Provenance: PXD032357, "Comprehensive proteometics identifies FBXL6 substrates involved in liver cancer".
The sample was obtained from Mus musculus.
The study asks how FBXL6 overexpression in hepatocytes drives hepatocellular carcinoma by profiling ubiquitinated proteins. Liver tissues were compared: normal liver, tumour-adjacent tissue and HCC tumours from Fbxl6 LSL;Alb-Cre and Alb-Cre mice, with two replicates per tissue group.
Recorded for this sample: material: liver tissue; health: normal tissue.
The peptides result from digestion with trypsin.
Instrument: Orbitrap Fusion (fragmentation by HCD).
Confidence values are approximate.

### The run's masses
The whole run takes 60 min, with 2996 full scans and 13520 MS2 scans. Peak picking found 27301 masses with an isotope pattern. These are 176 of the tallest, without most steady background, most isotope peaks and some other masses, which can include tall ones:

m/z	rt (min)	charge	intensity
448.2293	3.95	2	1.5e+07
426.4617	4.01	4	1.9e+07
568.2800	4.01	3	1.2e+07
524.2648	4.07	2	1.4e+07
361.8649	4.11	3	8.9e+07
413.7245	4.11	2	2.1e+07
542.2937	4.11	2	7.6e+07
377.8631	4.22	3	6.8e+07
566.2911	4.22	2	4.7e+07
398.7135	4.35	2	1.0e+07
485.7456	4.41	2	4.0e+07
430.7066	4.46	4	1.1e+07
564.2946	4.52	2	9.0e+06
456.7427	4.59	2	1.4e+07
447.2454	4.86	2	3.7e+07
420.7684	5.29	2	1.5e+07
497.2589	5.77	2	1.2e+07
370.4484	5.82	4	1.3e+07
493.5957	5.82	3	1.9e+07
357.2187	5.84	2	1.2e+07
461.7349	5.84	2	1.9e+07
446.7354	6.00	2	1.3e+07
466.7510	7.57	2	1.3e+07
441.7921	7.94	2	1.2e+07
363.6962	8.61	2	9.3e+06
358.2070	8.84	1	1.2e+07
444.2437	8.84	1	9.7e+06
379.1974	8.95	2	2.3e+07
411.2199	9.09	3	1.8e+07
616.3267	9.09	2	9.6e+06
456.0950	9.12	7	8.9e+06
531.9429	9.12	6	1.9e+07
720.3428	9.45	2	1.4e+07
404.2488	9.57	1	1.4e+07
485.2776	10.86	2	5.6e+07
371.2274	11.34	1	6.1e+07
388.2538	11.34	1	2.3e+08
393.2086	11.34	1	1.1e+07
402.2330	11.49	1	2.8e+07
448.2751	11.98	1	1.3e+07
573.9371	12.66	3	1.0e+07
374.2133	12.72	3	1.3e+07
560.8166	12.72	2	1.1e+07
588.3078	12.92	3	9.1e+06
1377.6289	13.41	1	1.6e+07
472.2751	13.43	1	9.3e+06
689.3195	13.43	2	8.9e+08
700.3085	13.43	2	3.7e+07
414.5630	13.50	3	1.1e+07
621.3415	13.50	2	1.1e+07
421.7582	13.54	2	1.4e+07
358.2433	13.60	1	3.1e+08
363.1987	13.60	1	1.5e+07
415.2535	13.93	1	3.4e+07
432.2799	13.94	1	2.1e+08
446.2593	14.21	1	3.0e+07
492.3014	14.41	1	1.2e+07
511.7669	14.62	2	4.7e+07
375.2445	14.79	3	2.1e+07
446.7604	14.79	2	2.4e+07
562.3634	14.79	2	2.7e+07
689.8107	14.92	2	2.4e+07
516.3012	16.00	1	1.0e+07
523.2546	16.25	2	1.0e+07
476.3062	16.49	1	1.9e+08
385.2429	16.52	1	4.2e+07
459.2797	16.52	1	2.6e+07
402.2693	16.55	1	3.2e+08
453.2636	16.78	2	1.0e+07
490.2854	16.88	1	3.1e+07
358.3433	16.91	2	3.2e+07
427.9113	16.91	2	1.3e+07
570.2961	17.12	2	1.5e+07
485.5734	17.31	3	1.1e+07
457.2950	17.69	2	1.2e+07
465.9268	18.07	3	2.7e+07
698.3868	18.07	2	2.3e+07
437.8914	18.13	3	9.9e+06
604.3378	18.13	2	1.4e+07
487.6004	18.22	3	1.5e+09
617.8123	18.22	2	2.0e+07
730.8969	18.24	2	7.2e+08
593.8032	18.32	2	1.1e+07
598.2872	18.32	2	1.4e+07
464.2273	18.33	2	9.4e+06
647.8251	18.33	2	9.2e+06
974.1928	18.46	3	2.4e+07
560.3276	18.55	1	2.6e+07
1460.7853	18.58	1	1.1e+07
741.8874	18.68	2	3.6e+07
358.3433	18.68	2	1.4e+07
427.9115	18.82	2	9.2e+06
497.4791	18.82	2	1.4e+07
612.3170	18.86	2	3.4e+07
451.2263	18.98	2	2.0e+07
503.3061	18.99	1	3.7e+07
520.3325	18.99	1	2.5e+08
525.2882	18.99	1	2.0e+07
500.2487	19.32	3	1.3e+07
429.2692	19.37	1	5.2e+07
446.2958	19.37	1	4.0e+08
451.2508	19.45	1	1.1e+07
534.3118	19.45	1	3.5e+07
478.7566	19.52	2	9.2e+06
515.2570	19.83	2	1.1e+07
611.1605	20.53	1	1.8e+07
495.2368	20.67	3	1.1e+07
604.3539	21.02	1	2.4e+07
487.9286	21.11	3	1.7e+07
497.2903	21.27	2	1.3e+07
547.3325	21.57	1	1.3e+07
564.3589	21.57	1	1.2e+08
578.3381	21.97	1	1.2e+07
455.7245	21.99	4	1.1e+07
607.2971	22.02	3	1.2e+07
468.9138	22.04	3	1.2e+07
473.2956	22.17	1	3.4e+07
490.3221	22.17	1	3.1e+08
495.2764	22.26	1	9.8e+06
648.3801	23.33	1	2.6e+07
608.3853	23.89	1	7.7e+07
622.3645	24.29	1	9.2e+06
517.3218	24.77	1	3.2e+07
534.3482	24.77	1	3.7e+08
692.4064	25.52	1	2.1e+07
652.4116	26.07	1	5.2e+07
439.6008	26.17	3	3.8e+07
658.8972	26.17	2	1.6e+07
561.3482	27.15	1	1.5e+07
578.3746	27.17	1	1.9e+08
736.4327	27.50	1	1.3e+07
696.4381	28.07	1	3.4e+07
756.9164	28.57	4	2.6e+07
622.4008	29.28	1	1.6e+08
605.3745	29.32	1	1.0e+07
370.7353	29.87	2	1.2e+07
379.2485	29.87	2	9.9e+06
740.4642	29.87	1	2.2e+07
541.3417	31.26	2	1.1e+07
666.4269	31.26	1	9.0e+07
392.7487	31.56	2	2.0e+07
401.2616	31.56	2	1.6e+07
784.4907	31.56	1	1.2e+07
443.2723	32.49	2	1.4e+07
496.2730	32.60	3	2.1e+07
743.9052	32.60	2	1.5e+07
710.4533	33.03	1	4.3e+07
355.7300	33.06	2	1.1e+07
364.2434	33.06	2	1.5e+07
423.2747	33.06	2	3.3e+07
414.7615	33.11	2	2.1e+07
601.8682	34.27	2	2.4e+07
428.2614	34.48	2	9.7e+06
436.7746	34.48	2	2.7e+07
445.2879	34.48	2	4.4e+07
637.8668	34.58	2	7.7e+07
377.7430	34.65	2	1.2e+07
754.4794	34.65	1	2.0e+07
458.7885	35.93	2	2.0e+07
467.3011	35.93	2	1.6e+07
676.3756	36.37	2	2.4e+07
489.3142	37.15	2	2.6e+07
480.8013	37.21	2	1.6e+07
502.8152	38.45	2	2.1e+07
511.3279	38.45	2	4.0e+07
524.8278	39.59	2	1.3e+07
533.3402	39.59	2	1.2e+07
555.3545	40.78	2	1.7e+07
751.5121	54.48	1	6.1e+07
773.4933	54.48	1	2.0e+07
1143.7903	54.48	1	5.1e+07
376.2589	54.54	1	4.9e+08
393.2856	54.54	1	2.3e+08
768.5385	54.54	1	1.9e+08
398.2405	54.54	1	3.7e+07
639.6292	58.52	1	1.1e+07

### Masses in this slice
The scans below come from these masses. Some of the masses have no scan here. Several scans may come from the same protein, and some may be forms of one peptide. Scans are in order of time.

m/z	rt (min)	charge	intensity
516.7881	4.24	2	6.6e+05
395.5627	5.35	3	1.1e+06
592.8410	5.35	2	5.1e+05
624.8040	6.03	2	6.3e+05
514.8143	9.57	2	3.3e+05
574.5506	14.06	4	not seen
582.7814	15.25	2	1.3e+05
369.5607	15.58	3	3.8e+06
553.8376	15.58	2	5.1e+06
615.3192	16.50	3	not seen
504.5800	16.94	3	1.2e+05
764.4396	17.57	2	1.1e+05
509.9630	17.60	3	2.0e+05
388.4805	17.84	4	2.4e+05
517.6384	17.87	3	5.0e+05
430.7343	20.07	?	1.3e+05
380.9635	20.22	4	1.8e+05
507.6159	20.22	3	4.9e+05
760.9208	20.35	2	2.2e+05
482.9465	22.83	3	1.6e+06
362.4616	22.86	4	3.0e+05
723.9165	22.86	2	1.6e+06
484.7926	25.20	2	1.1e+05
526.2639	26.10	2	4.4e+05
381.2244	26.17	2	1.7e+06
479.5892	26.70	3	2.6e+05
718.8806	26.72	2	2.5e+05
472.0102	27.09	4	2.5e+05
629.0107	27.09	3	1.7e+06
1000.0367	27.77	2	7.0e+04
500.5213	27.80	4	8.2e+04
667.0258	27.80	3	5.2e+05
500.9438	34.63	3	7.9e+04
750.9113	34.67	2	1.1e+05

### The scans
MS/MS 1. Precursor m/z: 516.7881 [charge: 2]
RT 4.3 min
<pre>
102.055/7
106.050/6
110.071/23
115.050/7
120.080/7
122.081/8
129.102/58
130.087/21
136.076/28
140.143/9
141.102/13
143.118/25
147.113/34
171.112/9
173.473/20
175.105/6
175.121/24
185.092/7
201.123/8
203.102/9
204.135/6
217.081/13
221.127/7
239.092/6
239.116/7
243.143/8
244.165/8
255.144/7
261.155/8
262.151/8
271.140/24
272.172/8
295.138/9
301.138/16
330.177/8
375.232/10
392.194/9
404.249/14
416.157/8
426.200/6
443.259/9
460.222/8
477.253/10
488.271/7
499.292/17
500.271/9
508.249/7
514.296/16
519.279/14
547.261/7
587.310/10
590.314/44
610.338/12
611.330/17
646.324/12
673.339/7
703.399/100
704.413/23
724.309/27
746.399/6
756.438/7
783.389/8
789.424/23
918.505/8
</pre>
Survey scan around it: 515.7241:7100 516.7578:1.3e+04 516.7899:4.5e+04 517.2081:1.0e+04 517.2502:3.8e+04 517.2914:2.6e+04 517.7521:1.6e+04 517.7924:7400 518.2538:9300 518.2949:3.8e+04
Candidates, best first:
#1 SK[GG]IADGTVK	99%
Ions assigned:
mz,ion
703.40,y7
129.10,y1-H2O
590.31,y6
147.11,y1
130.09,y1-NH3
514.30,b4
404.25,y4
519.28,y5
443.26,b3
330.18,b2

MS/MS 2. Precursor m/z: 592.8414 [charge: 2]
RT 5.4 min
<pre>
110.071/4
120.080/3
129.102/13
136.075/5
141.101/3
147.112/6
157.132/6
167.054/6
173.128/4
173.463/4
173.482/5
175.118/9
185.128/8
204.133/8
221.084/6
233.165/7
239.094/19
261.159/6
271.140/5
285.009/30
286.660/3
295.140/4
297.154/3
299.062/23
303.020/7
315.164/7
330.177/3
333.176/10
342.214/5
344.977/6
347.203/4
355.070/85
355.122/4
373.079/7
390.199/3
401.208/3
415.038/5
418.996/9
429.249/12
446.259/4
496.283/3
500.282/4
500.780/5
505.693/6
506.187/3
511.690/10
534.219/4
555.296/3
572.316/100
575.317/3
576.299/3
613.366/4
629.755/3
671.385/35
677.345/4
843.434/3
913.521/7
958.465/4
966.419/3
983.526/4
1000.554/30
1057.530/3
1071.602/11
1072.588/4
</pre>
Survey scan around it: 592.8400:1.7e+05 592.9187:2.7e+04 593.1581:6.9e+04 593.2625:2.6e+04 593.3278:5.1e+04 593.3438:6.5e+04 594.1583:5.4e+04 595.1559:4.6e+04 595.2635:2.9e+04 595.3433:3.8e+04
Candidates, best first:
#1 IASK[GG]VPQATR	99%
Ions assigned:
mz,ion
572.32,y5
671.39,y6
1000.55,y8
175.12,y1
185.13,b2
913.52,y7
157.13,a2
500.78,y8++
500.28,ASK[GG]V internal
983.53,y8-NH3
446.26,b8-H2O++
613.37,b5
347.20,y3
330.18,y3-NH3
297.15,PQA internal
286.66,y5++
496.28,b4-H2O

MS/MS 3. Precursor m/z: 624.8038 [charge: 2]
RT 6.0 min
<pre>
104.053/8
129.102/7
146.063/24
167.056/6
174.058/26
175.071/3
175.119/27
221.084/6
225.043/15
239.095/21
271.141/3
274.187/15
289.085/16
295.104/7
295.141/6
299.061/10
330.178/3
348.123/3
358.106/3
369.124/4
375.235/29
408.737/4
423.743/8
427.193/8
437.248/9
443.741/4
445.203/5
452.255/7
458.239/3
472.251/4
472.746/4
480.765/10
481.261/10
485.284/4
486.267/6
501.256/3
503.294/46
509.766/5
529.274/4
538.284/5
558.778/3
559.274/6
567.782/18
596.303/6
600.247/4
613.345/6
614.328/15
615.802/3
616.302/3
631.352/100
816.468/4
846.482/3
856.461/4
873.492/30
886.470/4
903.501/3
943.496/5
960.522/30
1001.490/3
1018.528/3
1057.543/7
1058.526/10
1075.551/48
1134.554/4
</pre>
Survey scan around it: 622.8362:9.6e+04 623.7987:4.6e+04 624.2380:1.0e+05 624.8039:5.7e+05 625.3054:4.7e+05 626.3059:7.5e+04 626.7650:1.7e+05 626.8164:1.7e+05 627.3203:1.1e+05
Candidates, best first:
#1 [Acetyl]-MDSK[GG]QQTVR	99%
Ions assigned:
mz,ion
631.35,y5
1075.55,y8
503.29,y4
873.49,y6
960.52,y7
375.24,y3
175.12,y1
174.06,b1
146.06,a1
289.09,b2
614.33,y5-NH3
274.19,y2
1058.53,y8-NH3
480.77,y7++
437.25,y6++
104.05,imm M
427.19,DSK[GG]-H2O internal
1057.54,y8-H2O
486.27,y4-NH3
613.35,y5-H2O
943.50,y7-NH3
445.20,DSK[GG] internal
529.27,y8-H2O++
485.28,y4-H2O
472.25,y7-NH3++
856.46,y6-NH3
600.25,b4-H2O
616.30,parent-H2O++ isotope
330.18,SK[GG] internal
358.11,b3-H2O
615.80,parent-H2O++
348.12,a3
458.24,SK[GG]Q internal

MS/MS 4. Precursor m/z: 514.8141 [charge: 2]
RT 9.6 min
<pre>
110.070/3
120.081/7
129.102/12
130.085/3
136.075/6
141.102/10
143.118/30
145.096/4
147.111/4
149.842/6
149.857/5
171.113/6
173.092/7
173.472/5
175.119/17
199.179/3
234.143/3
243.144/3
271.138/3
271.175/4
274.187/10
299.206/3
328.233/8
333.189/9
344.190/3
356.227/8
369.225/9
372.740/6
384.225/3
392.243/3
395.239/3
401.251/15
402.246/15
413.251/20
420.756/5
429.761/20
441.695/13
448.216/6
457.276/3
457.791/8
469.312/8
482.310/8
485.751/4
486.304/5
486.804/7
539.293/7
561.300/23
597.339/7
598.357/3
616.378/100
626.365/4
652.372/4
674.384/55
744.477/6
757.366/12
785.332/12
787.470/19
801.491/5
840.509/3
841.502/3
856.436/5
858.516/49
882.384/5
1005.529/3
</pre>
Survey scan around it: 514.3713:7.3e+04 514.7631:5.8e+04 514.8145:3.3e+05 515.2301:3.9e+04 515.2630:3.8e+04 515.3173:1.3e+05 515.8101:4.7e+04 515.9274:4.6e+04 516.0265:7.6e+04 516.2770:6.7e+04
Candidates, best first:
#1 GLK[GG]TLQVR	99%
Ions assigned:
mz,ion
616.38,y5
858.52,y6
143.12,a2
413.25,b3
429.76,y6++
175.12,y1
402.25,y3
274.19,y2
356.23,LK[GG] internal
328.23,LK[GG]-CO internal
171.11,b2
420.76,y6-H2O++
486.30,y7++
395.24,b3-H2O
840.51,y6-H2O
344.19,K[GG]T internal
457.28,LK[GG]T internal

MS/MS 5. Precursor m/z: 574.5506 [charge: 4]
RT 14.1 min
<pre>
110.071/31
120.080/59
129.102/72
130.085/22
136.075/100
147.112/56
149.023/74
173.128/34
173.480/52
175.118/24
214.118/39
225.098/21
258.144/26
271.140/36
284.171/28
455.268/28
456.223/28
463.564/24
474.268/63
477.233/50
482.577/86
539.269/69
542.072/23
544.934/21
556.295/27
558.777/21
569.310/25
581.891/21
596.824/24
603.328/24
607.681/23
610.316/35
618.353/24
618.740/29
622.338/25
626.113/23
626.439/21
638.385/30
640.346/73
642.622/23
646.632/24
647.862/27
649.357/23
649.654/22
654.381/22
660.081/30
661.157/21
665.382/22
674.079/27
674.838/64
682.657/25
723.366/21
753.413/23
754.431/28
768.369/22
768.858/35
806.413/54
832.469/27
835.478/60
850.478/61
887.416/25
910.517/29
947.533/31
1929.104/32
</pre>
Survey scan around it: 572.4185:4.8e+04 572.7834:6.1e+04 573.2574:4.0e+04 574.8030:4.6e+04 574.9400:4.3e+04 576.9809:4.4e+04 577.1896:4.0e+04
Candidates, best first:
#1 SK[GG]SQLSHLSHEPPLAIGDHK	90%
Ions assigned:
mz,ion
482.58,b12+++
640.35,y6
129.10,y1-H2O
674.84,b11++
474.27,y9++
850.48,y8
147.11,y1
214.12,y6+++
610.32,b10++
947.53,y9
110.07,imm H
284.17,y2
456.22,y4
832.47,y8-H2O
569.31,y5
622.34,y6-H2O
753.41,y7
130.09,y1-NH3
723.37,b12++

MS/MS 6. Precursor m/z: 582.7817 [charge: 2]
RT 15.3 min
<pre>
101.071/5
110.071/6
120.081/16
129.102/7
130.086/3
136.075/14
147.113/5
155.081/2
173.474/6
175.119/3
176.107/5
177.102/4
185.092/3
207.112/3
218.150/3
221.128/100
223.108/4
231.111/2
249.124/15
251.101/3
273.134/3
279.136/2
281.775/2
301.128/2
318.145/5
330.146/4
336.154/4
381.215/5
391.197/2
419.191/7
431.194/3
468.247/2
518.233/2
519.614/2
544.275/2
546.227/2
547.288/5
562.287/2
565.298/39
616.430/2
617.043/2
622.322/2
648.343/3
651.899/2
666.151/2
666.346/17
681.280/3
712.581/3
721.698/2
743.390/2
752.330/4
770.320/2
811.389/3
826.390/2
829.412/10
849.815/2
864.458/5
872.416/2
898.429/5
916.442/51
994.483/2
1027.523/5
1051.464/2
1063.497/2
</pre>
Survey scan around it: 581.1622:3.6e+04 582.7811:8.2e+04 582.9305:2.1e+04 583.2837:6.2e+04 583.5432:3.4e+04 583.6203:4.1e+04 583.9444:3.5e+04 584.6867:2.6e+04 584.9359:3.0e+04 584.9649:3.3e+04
Candidates, best first:
#1 TFSYTPSYAK	99%
Ions assigned:
mz,ion
221.13,a2
916.44,y8
565.30,y5
666.35,y6
120.08,imm F
249.12,b2
136.08,imm Y
829.41,y7
129.10,y1-H2O
419.19,PSYA internal
547.29,y5-H2O
147.11,y1
898.43,y8-H2O
318.15,b3-H2O
381.22,y3
336.15,b3
223.11,SY-CO internal
130.09,y1-NH3
251.10,SY internal
218.15,y2
185.09,PS internal
811.39,y7-H2O
648.34,y6-H2O
468.25,y4
231.11,b2-H2O
1063.50,y9

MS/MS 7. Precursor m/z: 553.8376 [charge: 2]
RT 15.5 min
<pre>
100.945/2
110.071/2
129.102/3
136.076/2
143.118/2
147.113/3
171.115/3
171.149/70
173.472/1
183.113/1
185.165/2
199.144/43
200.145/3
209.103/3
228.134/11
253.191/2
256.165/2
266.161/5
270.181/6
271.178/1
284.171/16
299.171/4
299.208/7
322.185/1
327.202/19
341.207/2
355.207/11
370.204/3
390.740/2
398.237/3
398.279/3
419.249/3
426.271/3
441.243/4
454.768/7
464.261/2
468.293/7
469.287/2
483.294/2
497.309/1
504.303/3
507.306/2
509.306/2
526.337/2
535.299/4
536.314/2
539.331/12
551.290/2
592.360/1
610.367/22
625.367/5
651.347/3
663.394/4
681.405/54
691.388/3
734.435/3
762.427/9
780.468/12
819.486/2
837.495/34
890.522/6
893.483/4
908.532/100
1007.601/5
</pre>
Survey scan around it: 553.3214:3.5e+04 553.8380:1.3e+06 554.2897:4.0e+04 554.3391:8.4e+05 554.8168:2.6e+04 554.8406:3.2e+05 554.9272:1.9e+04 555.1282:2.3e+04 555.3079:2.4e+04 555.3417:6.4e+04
Candidates, best first:
#1 VVAGVAAALAHK	99%
Ions assigned:
mz,ion
908.53,y10
171.15,a2
681.41,y7
199.14,b2
837.50,y9
610.37,y6
327.20,b4
284.17,y2
780.47,y8
539.33,y5
228.13,VAG internal
355.21,y3
468.29,y4
454.77,y10++
299.21,a4
270.18,b3
266.16,y2-H2O
1007.60,y11
299.17,AGVA internal
398.28,a5
419.25,y9++
504.30,y11++
129.10,y1-H2O
171.12,VA internal
200.15,b2 isotope
209.10,AH internal
426.27,b5
147.11,y1
110.07,imm H
256.17,AAL internal
143.12,VA-CO internal
341.21,y7++
390.74,y8++
322.19,LAH internal
497.31,b6

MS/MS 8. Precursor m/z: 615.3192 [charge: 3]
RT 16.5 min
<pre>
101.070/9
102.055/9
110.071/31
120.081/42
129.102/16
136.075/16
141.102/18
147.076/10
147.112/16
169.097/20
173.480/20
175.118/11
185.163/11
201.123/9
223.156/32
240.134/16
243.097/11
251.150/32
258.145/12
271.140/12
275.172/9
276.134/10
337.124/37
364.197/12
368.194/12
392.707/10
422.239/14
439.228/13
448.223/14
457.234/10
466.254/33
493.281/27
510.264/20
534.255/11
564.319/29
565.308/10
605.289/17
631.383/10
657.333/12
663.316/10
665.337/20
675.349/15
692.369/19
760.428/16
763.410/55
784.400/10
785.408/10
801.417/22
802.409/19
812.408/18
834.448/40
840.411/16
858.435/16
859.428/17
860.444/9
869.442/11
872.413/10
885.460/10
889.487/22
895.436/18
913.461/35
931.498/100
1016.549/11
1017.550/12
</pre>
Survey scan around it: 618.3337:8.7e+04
Candidates, best first:
#1 HLGK[GG]DFTPAAQAAFQK	99%
Ions assigned:
mz,ion
931.50,y9
763.41,y7
120.08,imm F
834.45,y8
913.46,b7
466.25,y9++
251.15,b2
223.16,a2
110.07,imm H
564.32,y5
493.28,y4
665.34,b5
169.10,PA internal
510.26,PAAQAA internal
692.37,y6
141.10,PA-CO internal
895.44,b7-H2O
812.41,b6
240.13,PAA internal
147.11,y1
129.10,y1-H2O
840.41,b15-H2O++
675.35,y6-NH3
422.24,y3
448.22,b7-H2O++
439.23,PAAQA internal
368.19,PAAQ internal
258.15,y2-NH3
271.14,AAQ internal
276.13,FQ internal
785.41,b14++
457.23,b7++
885.46,a7
275.17,y2
101.07,imm Q

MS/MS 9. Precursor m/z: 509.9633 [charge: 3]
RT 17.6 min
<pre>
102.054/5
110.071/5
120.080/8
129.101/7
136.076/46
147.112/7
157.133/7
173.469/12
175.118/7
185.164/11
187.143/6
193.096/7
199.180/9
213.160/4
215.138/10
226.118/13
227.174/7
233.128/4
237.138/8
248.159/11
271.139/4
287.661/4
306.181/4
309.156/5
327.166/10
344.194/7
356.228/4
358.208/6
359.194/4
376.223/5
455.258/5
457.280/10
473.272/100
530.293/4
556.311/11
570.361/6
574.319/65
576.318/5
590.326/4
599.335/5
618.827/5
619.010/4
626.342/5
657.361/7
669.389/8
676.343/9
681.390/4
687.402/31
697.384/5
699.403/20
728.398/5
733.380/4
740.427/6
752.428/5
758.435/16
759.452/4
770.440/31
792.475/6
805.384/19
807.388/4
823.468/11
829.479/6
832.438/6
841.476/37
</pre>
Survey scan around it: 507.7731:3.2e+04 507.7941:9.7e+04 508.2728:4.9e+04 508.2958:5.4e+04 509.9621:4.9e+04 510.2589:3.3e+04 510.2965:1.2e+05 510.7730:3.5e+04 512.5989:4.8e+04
Candidates, best first:
#1 TK[GG]LLEAAITPQTK	99%
Ions assigned:
mz,ion
473.27,y4
574.32,y5
841.48,b7
770.44,b6
687.40,y6
699.40,b5
758.44,y7
226.12,PQ internal
556.31,y5-H2O
248.16,y2
823.47,b7-H2O
327.17,b2-NH3
457.28,b3
215.14,IT internal
199.18,LL-CO internal
237.14,y4++
669.39,y6-H2O
129.10,y1-H2O
147.11,y1
227.17,LL internal
344.19,b2
570.36,b4
829.48,y8
187.14,IT-CO internal
740.43,y7-H2O
358.21,y3-H2O
102.05,imm E
752.43,b6-H2O
455.26,y4-H2O
376.22,y3
359.19,y3-NH3
356.23,K[GG]L internal
681.39,b5-H2O
287.66,y5++

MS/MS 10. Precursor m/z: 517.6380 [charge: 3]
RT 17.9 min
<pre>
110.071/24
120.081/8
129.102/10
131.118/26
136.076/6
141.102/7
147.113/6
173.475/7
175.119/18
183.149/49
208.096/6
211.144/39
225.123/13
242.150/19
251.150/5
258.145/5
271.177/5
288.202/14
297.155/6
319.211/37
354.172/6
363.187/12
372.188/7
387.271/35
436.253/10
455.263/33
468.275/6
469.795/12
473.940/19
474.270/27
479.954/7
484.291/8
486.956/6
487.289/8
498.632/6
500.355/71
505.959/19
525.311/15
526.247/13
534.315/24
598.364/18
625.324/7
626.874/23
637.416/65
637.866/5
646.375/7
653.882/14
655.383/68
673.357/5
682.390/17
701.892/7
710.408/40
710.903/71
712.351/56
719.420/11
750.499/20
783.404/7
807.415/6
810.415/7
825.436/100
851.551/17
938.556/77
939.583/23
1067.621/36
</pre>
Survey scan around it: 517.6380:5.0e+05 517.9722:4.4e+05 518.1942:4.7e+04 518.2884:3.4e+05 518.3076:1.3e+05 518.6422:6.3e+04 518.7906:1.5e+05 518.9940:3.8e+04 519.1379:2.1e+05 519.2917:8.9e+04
Candidates, best first:
#1 NIQKESTLHLVLR	99%
Ions assigned:
mz,ion
500.36,y4
637.42,y5
319.21,y5++
1067.62,y9
387.27,y3
534.32,y9++
110.07,imm H
750.50,y6
598.36,y10++
175.12,y1
851.55,y7
525.31,y9-H2O++
288.20,y2
653.88,y11-NH3++
469.80,y8++
484.29,b4
783.40,b7-H2O
271.18,y2-NH3

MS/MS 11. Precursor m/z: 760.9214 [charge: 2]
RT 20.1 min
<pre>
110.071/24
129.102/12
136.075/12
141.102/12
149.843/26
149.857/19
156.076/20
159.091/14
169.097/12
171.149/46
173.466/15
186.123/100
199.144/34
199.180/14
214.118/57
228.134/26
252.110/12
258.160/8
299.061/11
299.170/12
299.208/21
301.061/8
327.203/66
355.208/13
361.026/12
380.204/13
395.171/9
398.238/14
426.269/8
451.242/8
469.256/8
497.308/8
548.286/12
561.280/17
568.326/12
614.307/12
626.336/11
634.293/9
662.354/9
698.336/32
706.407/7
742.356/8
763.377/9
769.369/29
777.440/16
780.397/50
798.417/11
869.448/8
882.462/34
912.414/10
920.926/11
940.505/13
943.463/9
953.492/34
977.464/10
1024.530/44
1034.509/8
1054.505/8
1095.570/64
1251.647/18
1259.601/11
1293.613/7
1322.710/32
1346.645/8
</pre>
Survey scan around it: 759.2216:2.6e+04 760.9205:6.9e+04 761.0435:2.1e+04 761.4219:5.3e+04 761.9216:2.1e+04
Against scan 7, this peptide measures about 414.17 Da heavier. The peaks in common include that scan's b2, b4, b5 and b6. Shifted by that mass: scan 7's y1 to 561.28 (y3 here), y2 to 698.34 (y4 here), y3 to 769.37 (y5 here), y4 to 882.46 (y6 here), y5 to 953.49 (y7 here).
Candidates, best first:
#1 VVAGVAAALAHK[GG]YH	99%
Ions assigned:
mz,ion
327.20,b4
1095.57,y9
171.15,a2
1024.53,y8
953.49,y7
199.14,b2
882.46,y6
698.34,y4
1322.71,y12
769.37,y5
228.13,VAG internal
110.07,imm H
299.21,a4
156.08,y1
1251.65,y11
561.28,y3
380.20,HK[GG] internal
299.17,AGVA internal
614.31,AHK[GG]Y internal
136.08,imm Y
548.29,y9++
626.34,y11++
451.24,AHK[GG] internal
426.27,b5
497.31,b6
Probably mixed in: NVIIWGNHSSTQYPDVNHAK/3 at m/z 760.71, with b2 214.12, y3 355.21, y7 780.40, y8 943.46, y11 1259.60

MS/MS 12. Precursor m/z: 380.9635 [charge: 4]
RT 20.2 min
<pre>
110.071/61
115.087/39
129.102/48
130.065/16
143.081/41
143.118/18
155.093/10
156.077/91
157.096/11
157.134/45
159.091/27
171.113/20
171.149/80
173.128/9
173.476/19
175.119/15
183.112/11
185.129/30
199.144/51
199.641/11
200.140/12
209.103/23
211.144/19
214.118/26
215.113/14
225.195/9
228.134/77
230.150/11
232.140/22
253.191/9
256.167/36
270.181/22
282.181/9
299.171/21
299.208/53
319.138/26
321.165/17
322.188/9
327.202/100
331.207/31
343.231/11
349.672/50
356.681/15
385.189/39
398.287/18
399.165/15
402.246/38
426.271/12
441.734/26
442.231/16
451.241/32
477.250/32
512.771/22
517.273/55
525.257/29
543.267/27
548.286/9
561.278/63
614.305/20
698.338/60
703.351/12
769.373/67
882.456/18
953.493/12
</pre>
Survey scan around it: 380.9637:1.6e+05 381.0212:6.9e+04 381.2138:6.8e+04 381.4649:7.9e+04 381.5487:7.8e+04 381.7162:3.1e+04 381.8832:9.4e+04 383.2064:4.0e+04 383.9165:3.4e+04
Same neutral mass as scan 11, in a different charge state and at about the same time. The peaks in common include scan 11's b5, y1, y3, y4, y5, y6, y7 and y9++.
Candidates, best first:
#1 VVAGVAAALAHK[GG]YH	99%
Ions assigned:
mz,ion
327.20,b4
156.08,y1
171.15,a2
228.13,VAG internal
769.37,y5
561.28,y3
110.07,imm H
698.34,y4
299.21,a4
199.14,b2
349.67,y4++
129.10,GV-CO internal
157.13,AL-CO internal
143.08,AA internal
115.09,AA-CO internal
385.19,y5++
256.17,AAL internal
451.24,AHK[GG] internal
477.25,y7++
185.13,AL internal
543.27,y3-H2O
441.73,y6++
319.14,y2
214.12,AAA internal
209.10,AH internal
270.18,b3
512.77,y8++
299.17,AGVA internal
614.31,AHK[GG]Y internal
171.11,VA internal
882.46,y6
143.12,VA-CO internal
953.49,y7
426.27,b5
157.10,GV internal
548.29,y9++
322.19,LAH internal
Probably mixed in: TKLPWDAVGR/3 at m/z 381.55, with y1 175.12, b2 230.15, y2 232.14, y3 331.21, b3 343.23, y4 402.25, y5 517.27, y6 703.35

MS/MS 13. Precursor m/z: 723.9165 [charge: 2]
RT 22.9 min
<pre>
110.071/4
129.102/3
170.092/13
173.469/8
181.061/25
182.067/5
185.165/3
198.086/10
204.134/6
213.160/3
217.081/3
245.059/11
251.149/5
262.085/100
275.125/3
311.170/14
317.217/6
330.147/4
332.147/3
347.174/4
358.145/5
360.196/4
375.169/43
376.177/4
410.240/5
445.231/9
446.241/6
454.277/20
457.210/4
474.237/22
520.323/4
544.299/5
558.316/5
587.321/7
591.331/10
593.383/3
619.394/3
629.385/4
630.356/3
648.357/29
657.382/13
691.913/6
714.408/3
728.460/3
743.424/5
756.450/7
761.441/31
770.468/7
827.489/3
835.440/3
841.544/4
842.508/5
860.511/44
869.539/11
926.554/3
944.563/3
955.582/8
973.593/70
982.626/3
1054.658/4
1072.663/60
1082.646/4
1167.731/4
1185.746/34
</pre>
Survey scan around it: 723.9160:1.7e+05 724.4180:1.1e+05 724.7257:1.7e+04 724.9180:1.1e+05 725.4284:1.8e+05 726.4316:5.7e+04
Candidates, best first:
#1 NM[Oxidation]IVIVLGHHLGK	99%
Ions assigned:
mz,ion
262.09,b2
973.59,y9
1072.66,y10
860.51,y8
375.17,b3
1185.75,y11
761.44,y7
648.36,y6
474.24,b4
454.28,y4
311.17,b3-CH4SO
245.06,b2-NH3
198.09,b2-CH4SO
591.33,y5
445.23,LGHH internal
587.32,b5
446.24,a4
204.13,y2
691.91,parent-CH4SO++
317.22,y3
358.15,b3-NH3
410.24,b4-CH4SO
251.15,HL internal
347.17,a3
457.21,b4-NH3
110.07,imm H
360.20,M[Oxidation]IV internal
275.13,HH internal
213.16,IV internal
332.15,GHH internal
129.10,y1-H2O
185.17,IV-CO internal

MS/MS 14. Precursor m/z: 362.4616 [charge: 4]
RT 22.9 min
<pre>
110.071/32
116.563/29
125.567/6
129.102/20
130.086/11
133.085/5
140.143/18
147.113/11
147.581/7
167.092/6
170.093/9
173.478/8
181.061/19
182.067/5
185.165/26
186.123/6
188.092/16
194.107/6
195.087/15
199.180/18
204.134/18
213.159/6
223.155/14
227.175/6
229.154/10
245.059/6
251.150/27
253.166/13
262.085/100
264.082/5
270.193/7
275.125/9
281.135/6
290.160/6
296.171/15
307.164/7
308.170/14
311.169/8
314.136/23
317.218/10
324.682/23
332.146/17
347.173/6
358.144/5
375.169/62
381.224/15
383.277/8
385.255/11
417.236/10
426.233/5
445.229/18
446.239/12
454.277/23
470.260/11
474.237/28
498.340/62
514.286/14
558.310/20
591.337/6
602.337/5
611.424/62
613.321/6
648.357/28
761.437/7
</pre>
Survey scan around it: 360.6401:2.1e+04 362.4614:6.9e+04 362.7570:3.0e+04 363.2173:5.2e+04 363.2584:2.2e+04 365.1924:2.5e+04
The same neutral mass as scan 13, at another charge and at about the same time. Recurring here: scan 13's b3, b4, y2, y3, y4, y5, y6 and y7.
Candidates, best first:
#1 NM[Oxidation]IVIVLGHHLGK	99%
Ions assigned:
mz,ion
262.09,b2
375.17,b3
110.07,imm H
474.24,b4
648.36,y6
454.28,y4
324.68,y6++
129.10,y1-H2O
445.23,LGHH internal
204.13,y2
332.15,GHH internal
296.17,y5++
381.22,y7++
308.17,LGH internal
446.24,a4
130.09,y1-NH3
147.11,y1
317.22,y3
311.17,b3-CH4SO
761.44,y7
591.34,y5
347.17,a3
245.06,b2-NH3
186.12,y2-H2O
358.14,b3-NH3

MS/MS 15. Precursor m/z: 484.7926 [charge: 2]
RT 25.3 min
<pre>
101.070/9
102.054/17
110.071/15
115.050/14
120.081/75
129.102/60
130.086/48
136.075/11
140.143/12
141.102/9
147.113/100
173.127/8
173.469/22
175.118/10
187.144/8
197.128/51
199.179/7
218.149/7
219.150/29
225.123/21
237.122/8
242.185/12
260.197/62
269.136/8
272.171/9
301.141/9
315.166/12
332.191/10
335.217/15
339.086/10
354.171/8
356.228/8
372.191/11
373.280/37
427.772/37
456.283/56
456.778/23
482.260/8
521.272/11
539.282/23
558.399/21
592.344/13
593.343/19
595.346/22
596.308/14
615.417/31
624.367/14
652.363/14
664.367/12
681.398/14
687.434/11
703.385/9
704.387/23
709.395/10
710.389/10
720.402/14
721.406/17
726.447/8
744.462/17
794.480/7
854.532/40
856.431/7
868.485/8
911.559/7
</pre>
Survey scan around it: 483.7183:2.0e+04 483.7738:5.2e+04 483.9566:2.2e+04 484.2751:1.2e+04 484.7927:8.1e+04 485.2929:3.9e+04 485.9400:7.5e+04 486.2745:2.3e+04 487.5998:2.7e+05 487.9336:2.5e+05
Candidates, best first:
#1 [Gln->pyro-Glu]-QLEK[GG]ILK	98%
Ions assigned:
mz,ion
147.11,y1
260.20,y2
129.10,y1-H2O
197.13,a2
130.09,y1-NH3
373.28,y3
615.42,y4
225.12,b2
744.46,y5
102.05,imm E
596.31,b4
242.19,y2-H2O
101.07,imm Q
726.45,y5-H2O

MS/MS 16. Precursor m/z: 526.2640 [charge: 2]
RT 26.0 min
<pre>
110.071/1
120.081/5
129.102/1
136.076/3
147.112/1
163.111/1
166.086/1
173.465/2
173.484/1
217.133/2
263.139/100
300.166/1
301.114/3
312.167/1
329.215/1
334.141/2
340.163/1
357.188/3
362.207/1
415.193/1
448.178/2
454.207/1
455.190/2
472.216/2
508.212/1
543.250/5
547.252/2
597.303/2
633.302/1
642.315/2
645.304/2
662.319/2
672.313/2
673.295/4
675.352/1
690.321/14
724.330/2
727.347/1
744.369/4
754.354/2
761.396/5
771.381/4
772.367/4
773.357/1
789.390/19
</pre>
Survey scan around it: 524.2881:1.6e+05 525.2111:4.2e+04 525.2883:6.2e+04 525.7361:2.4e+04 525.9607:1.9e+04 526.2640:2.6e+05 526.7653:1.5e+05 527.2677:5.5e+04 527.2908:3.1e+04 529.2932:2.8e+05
Candidates, best first:
#1 K[GG]NDAFVPF	99%
Ions assigned:
mz,ion
263.14,y2
789.39,b6
690.32,b5
543.25,b4
120.08,imm F
761.40,a6
771.38,b6-H2O
772.37,b6-NH3
673.30,b5-NH3
357.19,b2
301.11,NDA internal
472.22,b3
672.31,b5-H2O
334.14,DAF internal
455.19,b3-NH3
454.21,b3-H2O
340.16,b2-NH3
166.09,y1
362.21,y3

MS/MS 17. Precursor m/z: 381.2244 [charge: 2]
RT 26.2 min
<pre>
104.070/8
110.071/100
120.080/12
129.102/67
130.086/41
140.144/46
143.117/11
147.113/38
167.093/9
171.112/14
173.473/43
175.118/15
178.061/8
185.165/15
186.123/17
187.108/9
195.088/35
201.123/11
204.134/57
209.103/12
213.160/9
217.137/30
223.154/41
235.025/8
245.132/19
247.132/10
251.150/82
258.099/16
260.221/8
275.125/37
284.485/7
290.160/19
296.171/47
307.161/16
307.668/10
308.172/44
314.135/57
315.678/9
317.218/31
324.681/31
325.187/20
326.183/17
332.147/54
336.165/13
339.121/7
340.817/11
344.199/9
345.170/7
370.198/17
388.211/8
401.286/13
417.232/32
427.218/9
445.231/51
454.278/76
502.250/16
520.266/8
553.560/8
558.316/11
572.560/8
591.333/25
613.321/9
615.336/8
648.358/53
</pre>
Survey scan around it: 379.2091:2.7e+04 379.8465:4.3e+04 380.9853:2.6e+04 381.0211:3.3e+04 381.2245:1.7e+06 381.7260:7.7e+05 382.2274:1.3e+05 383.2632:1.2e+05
Relative to scan 14, the neutral mass is about 685.38 Da lighter. Shared peaks include that scan's y1, y2, y3, y4, y5, y5++, y6 and y6++.
Candidates, best first:
#1 LGHHLGK	99%
Ions assigned:
mz,ion
110.07,imm H
251.15,HL internal
454.28,y4
129.10,y1-H2O
204.13,y2
332.15,GHH internal
648.36,y6
445.23,b4
296.17,y5++
308.17,b3
223.15,HL-CO internal
130.09,y1-NH3
147.11,y1
275.13,HH internal
195.09,GH internal
417.23,a4
317.22,y3
324.68,y6++
591.33,y5
290.16,b3-H2O
186.12,y2-H2O
171.11,b2
558.32,b5
143.12,a2
247.13,HH-CO internal
187.11,y2-NH3
427.22,b4-H2O
167.09,GH-CO internal
615.34,b6
388.21,HHL internal

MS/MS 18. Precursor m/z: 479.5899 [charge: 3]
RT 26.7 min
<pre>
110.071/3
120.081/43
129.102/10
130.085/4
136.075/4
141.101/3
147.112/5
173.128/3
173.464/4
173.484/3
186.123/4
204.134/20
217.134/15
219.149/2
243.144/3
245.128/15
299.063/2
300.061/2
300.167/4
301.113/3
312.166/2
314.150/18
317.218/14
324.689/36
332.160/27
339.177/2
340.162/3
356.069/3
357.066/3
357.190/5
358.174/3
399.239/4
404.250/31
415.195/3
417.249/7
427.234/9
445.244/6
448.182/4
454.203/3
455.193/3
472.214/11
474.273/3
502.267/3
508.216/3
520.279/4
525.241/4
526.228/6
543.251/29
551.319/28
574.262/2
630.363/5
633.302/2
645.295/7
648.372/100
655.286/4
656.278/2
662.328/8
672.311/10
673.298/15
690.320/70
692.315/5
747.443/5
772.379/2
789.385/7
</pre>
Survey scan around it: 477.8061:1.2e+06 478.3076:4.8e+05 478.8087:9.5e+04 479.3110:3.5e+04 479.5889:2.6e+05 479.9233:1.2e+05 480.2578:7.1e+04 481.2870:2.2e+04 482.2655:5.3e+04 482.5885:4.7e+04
Against scan 16, the neutral mass is about 385.23 Da heavier. Recurring here: scan 16's b2, b3, b4, b5 and b6. Moved by the same mass: scan 16's y1 to 551.32 (y5 here), y2 to 648.37 (y6 here), y3 to 747.44 (y7 here).
Candidates, best first:
#1 K[GG]NDAFVPFSIGK	99%
Ions assigned:
mz,ion
648.37,y6
690.32,b5
120.08,imm F
324.69,y6++
404.25,y4
543.25,b4
551.32,y5
332.16,PFS internal
204.13,y2
314.15,PFS-H2O internal
673.30,b5-NH3
245.13,PF internal
217.13,PF-CO internal
317.22,y3
472.21,b3
672.31,b5-H2O
129.10,y1-H2O
662.33,a5
789.39,b6
445.24,PFSI internal
526.23,b4-NH3
147.11,y1
630.36,y6-H2O
357.19,b2
747.44,y7
186.12,y2-H2O
525.24,b4-H2O
130.09,y1-NH3
448.18,NDAF internal
455.19,b3-NH3
340.16,b2-NH3
301.11,NDA internal
454.20,b3-H2O
502.27,PFSIG internal
474.27,y9-H2O++
339.18,b2-H2O

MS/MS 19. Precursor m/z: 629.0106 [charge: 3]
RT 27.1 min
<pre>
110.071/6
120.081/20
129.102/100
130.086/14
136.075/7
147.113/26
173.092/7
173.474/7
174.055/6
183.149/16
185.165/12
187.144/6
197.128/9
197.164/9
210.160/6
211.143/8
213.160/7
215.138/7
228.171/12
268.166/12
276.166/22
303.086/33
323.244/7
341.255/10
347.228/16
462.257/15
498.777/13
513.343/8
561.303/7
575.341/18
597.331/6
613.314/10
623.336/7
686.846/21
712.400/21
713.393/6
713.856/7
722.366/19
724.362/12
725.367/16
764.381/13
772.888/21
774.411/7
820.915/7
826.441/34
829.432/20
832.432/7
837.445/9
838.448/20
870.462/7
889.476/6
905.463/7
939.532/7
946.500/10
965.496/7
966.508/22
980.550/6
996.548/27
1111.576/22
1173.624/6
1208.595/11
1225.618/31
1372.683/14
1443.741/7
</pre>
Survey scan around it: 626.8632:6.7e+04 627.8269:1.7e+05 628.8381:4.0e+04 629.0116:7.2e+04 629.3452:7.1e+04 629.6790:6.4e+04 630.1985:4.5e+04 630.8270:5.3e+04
Candidates, best first:
#1 KVITAFNDGLNHLDSLK	99%
Ions assigned:
mz,ion
129.10,y1-H2O
826.44,y7
1225.62,y11
996.55,y9
147.11,y1
1111.58,y10
686.85,y12++
772.89,y14++
712.40,y6
829.43,y15++
120.08,imm F
722.37,y13++
575.34,y5
347.23,y3
462.26,y4
130.09,y1-NH3
1372.68,y12
498.78,y9++
764.38,y14-NH3++
228.17,b2
185.17,VI-CO internal
1208.60,y11-NH3
613.31,y11++
341.26,b3
946.50,b9
197.13,IT-H2O internal
513.34,b5
211.14,b2-NH3
820.92,y15-NH3++
213.16,VI internal
623.34,parent-NH3+++
713.86,y13-NH3++
939.53,y8
215.14,IT internal
173.09,TA internal
323.24,b3-H2O
187.14,IT-CO internal
210.16,b2-H2O
1173.62,b11
110.07,imm H
889.48,b8

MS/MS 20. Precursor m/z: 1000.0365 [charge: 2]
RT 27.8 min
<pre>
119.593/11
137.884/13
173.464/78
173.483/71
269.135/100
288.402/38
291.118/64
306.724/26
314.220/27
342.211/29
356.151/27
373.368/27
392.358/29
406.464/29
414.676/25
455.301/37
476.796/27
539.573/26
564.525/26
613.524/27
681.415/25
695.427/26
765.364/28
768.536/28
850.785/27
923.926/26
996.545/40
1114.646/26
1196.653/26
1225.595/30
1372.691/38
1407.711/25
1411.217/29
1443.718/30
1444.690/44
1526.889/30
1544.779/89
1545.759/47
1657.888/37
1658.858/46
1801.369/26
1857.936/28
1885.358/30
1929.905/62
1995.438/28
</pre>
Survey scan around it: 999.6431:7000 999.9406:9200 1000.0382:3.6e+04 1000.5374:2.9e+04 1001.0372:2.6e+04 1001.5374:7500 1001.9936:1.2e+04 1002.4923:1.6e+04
Compared with scan 19, this peptide measures about 114.05 Da heavier. Shared peaks include that scan's y9, y11 and y12. Shifted by that mass: scan 19's b2 to 342.21, b3 to 455.30.
Candidates, best first:
#1 K[GG]VITAFNDGLNHLDSLK	90%
Ions assigned:
mz,ion
1544.78,y14
996.55,y9
1372.69,y12
455.30,b3
1225.60,y11
1443.72,y13
342.21,b2
314.22,a2
1407.71,b12-NH3

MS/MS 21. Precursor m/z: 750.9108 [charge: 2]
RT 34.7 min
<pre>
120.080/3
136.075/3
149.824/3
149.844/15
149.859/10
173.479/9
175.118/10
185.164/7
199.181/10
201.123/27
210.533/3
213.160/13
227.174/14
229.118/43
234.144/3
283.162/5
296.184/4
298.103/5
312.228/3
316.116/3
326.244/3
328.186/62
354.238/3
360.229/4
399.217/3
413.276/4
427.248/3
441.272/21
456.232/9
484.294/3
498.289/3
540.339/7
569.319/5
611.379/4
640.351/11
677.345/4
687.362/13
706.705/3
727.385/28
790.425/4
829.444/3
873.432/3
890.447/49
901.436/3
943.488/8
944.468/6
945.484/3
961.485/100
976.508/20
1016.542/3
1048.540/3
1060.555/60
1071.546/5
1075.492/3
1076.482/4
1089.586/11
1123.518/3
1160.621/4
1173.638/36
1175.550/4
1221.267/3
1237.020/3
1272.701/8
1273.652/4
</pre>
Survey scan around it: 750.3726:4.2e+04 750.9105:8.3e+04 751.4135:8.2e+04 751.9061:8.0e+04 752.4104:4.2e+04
Candidates, best first:
#1 DIVLVAYSALGSHR	99%
Ions assigned:
mz,ion
961.49,y9
328.19,b3
1060.56,y10
890.45,y8
229.12,b2
1173.64,y11
727.39,y7
201.12,a2
441.27,b4
213.16,IV internal
640.35,y6
175.12,y1
456.23,y4
1272.70,y12
185.16,IV-CO internal
540.34,b5
944.47,y9-NH3
569.32,y5
413.28,a4
611.38,b6
326.24,IVL internal
312.23,VLV internal
136.08,imm Y
Probably mixed in: VNQAIWLLC[Carbamidomethyl]TGAR/2 at m/z 751.40, with y7 790.43, y8 976.51, y9 1089.59, y10 1160.62

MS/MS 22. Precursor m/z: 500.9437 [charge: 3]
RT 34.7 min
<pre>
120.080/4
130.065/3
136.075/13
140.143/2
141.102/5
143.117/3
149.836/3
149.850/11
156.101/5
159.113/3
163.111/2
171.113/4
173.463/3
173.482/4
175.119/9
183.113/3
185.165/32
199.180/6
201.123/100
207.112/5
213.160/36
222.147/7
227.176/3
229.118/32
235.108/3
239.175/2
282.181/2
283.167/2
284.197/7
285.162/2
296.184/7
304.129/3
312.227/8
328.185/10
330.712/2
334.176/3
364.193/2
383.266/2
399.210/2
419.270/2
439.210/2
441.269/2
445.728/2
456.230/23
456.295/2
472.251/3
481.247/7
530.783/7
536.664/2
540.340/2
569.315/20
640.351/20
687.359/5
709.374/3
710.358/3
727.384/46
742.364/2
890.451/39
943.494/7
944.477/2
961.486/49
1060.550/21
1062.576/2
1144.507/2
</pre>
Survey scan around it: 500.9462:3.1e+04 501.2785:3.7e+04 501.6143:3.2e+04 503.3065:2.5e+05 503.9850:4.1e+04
Same neutral mass as scan 21, at another charge and at about the same time. Shared peaks include scan 21's y1, y4, y5, y6, y7, y8, y9 and y10.
Candidates, best first:
#1 DIVLVAYSALGSHR	99%
Ions assigned:
mz,ion
201.12,a2
961.49,y9
727.38,y7
890.45,y8
213.16,IV internal
185.17,IV-CO internal
229.12,b2
456.23,y4
1060.55,y10
640.35,y6
569.32,y5
136.08,imm Y
328.19,b3
175.12,y1
312.23,VLV internal
481.25,y9++
530.78,y10++
284.20,LVA internal
207.11,AY-CO internal
171.11,VA internal
710.36,y7-NH3
143.12,VA-CO internal
334.18,VAY internal
235.11,AY internal
709.37,y7-H2O
383.27,VLVA internal
445.73,y8++
285.16,y5++
439.21,y4-NH3
441.27,b4
399.21,y3
364.19,y7++
540.34,b5

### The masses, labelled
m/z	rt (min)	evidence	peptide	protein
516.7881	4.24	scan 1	SK[GG]IADGTVK	Akr1c6
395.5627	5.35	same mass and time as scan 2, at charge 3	IASK[GG]VPQATR	a variant or close relative of Apol9b
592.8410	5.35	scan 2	IASK[GG]VPQATR	a variant or close relative of Apol9b
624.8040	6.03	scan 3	[Acetyl]-MDSK[GG]QQTVR	Akr1c6
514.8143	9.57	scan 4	GLK[GG]TLQVR	Cth
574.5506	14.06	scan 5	SK[GG]SQLSHLSHEPPLAIGDHK	Abcb11
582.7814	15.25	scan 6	TFSYTPSYAK	Abcb11
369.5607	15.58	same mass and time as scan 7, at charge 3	VVAGVAAALAHK	Hbb-bs
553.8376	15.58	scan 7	VVAGVAAALAHK	Hbb-bs
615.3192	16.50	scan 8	HLGK[GG]DFTPAAQAAFQK	Hbb-bs (or a close relative)
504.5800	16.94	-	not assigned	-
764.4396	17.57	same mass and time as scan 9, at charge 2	TK[GG]LLEAAITPQTK	Cth
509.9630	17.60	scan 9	TK[GG]LLEAAITPQTK	Cth
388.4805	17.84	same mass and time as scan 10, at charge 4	NIQKESTLHLVLR	Rps27a (or a close relative)
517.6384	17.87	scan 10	NIQKESTLHLVLR	Rps27a (or a close relative)
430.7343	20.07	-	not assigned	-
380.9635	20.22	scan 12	VVAGVAAALAHK[GG]YH	Hbb-bs
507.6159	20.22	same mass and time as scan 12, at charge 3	VVAGVAAALAHK[GG]YH	Hbb-bs
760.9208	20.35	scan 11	VVAGVAAALAHK[GG]YH	Hbb-bs
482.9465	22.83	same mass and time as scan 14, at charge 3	NM[Oxidation]IVIVLGHHLGK	Hbb-bs
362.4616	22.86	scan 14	NM[Oxidation]IVIVLGHHLGK	Hbb-bs
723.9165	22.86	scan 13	NM[Oxidation]IVIVLGHHLGK	Hbb-bs
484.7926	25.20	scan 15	[Gln->pyro-Glu]-QLEK[GG]ILK	Akr1c6 (or a close relative)
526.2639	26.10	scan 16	K[GG]NDAFVPF	Cyp2a5
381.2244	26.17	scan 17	LGHHLGK	Hbb-bs (or a close relative)
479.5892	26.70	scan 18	K[GG]NDAFVPFSIGK	Cyp2a5
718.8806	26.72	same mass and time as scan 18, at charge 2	K[GG]NDAFVPFSIGK	Cyp2a5
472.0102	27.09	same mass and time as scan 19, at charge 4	KVITAFNDGLNHLDSLK	Hbb-bs
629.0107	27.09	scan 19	KVITAFNDGLNHLDSLK	Hbb-bs
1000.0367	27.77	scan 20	K[GG]VITAFNDGLNHLDSLK	Hbb-bs
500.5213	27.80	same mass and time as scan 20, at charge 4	K[GG]VITAFNDGLNHLDSLK	Hbb-bs
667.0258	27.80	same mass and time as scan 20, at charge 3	K[GG]VITAFNDGLNHLDSLK	Hbb-bs
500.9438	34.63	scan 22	DIVLVAYSALGSHR	Akr1c6
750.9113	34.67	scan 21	DIVLVAYSALGSHR	Akr1c6

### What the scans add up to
- Scans 1, 3, 15, 21 and 22: 4 peptides of Estradiol 17 beta-dehydrogenase 5 (Akr1c6, P70694). These scans cover residues 1-9, 67-75, 172-178 and 210-223 of its 323 residues. 1 of the peptides could also come from a close relative.
- Scans 4 and 9: 2 peptides of Cystathionine gamma-lyase (Cth, Q8VCN5). These scans cover residues 139-151 and 257-264 of its 398 residues.
- Scans 5 and 6: 2 peptides of Bile salt export pump (Abcb11, Q9QY30). These scans cover residues 701-720 and 1034-1043 of its 1321 residues.
- Scans 7, 8, 11, 12, 13, 14, 17, 19 and 20: 6 peptides of Beta-globin (Hbb-bs, A8DUK4). These scans cover residues 67-83 and 109-147 of its 147 residues. 2 of the peptides could also come from a close relative.
- Scans 16 and 18: 2 peptides of Cytochrome P450 2A5 (Cyp2a5, P20852). These scans cover residues 425-436 of its 494 residues.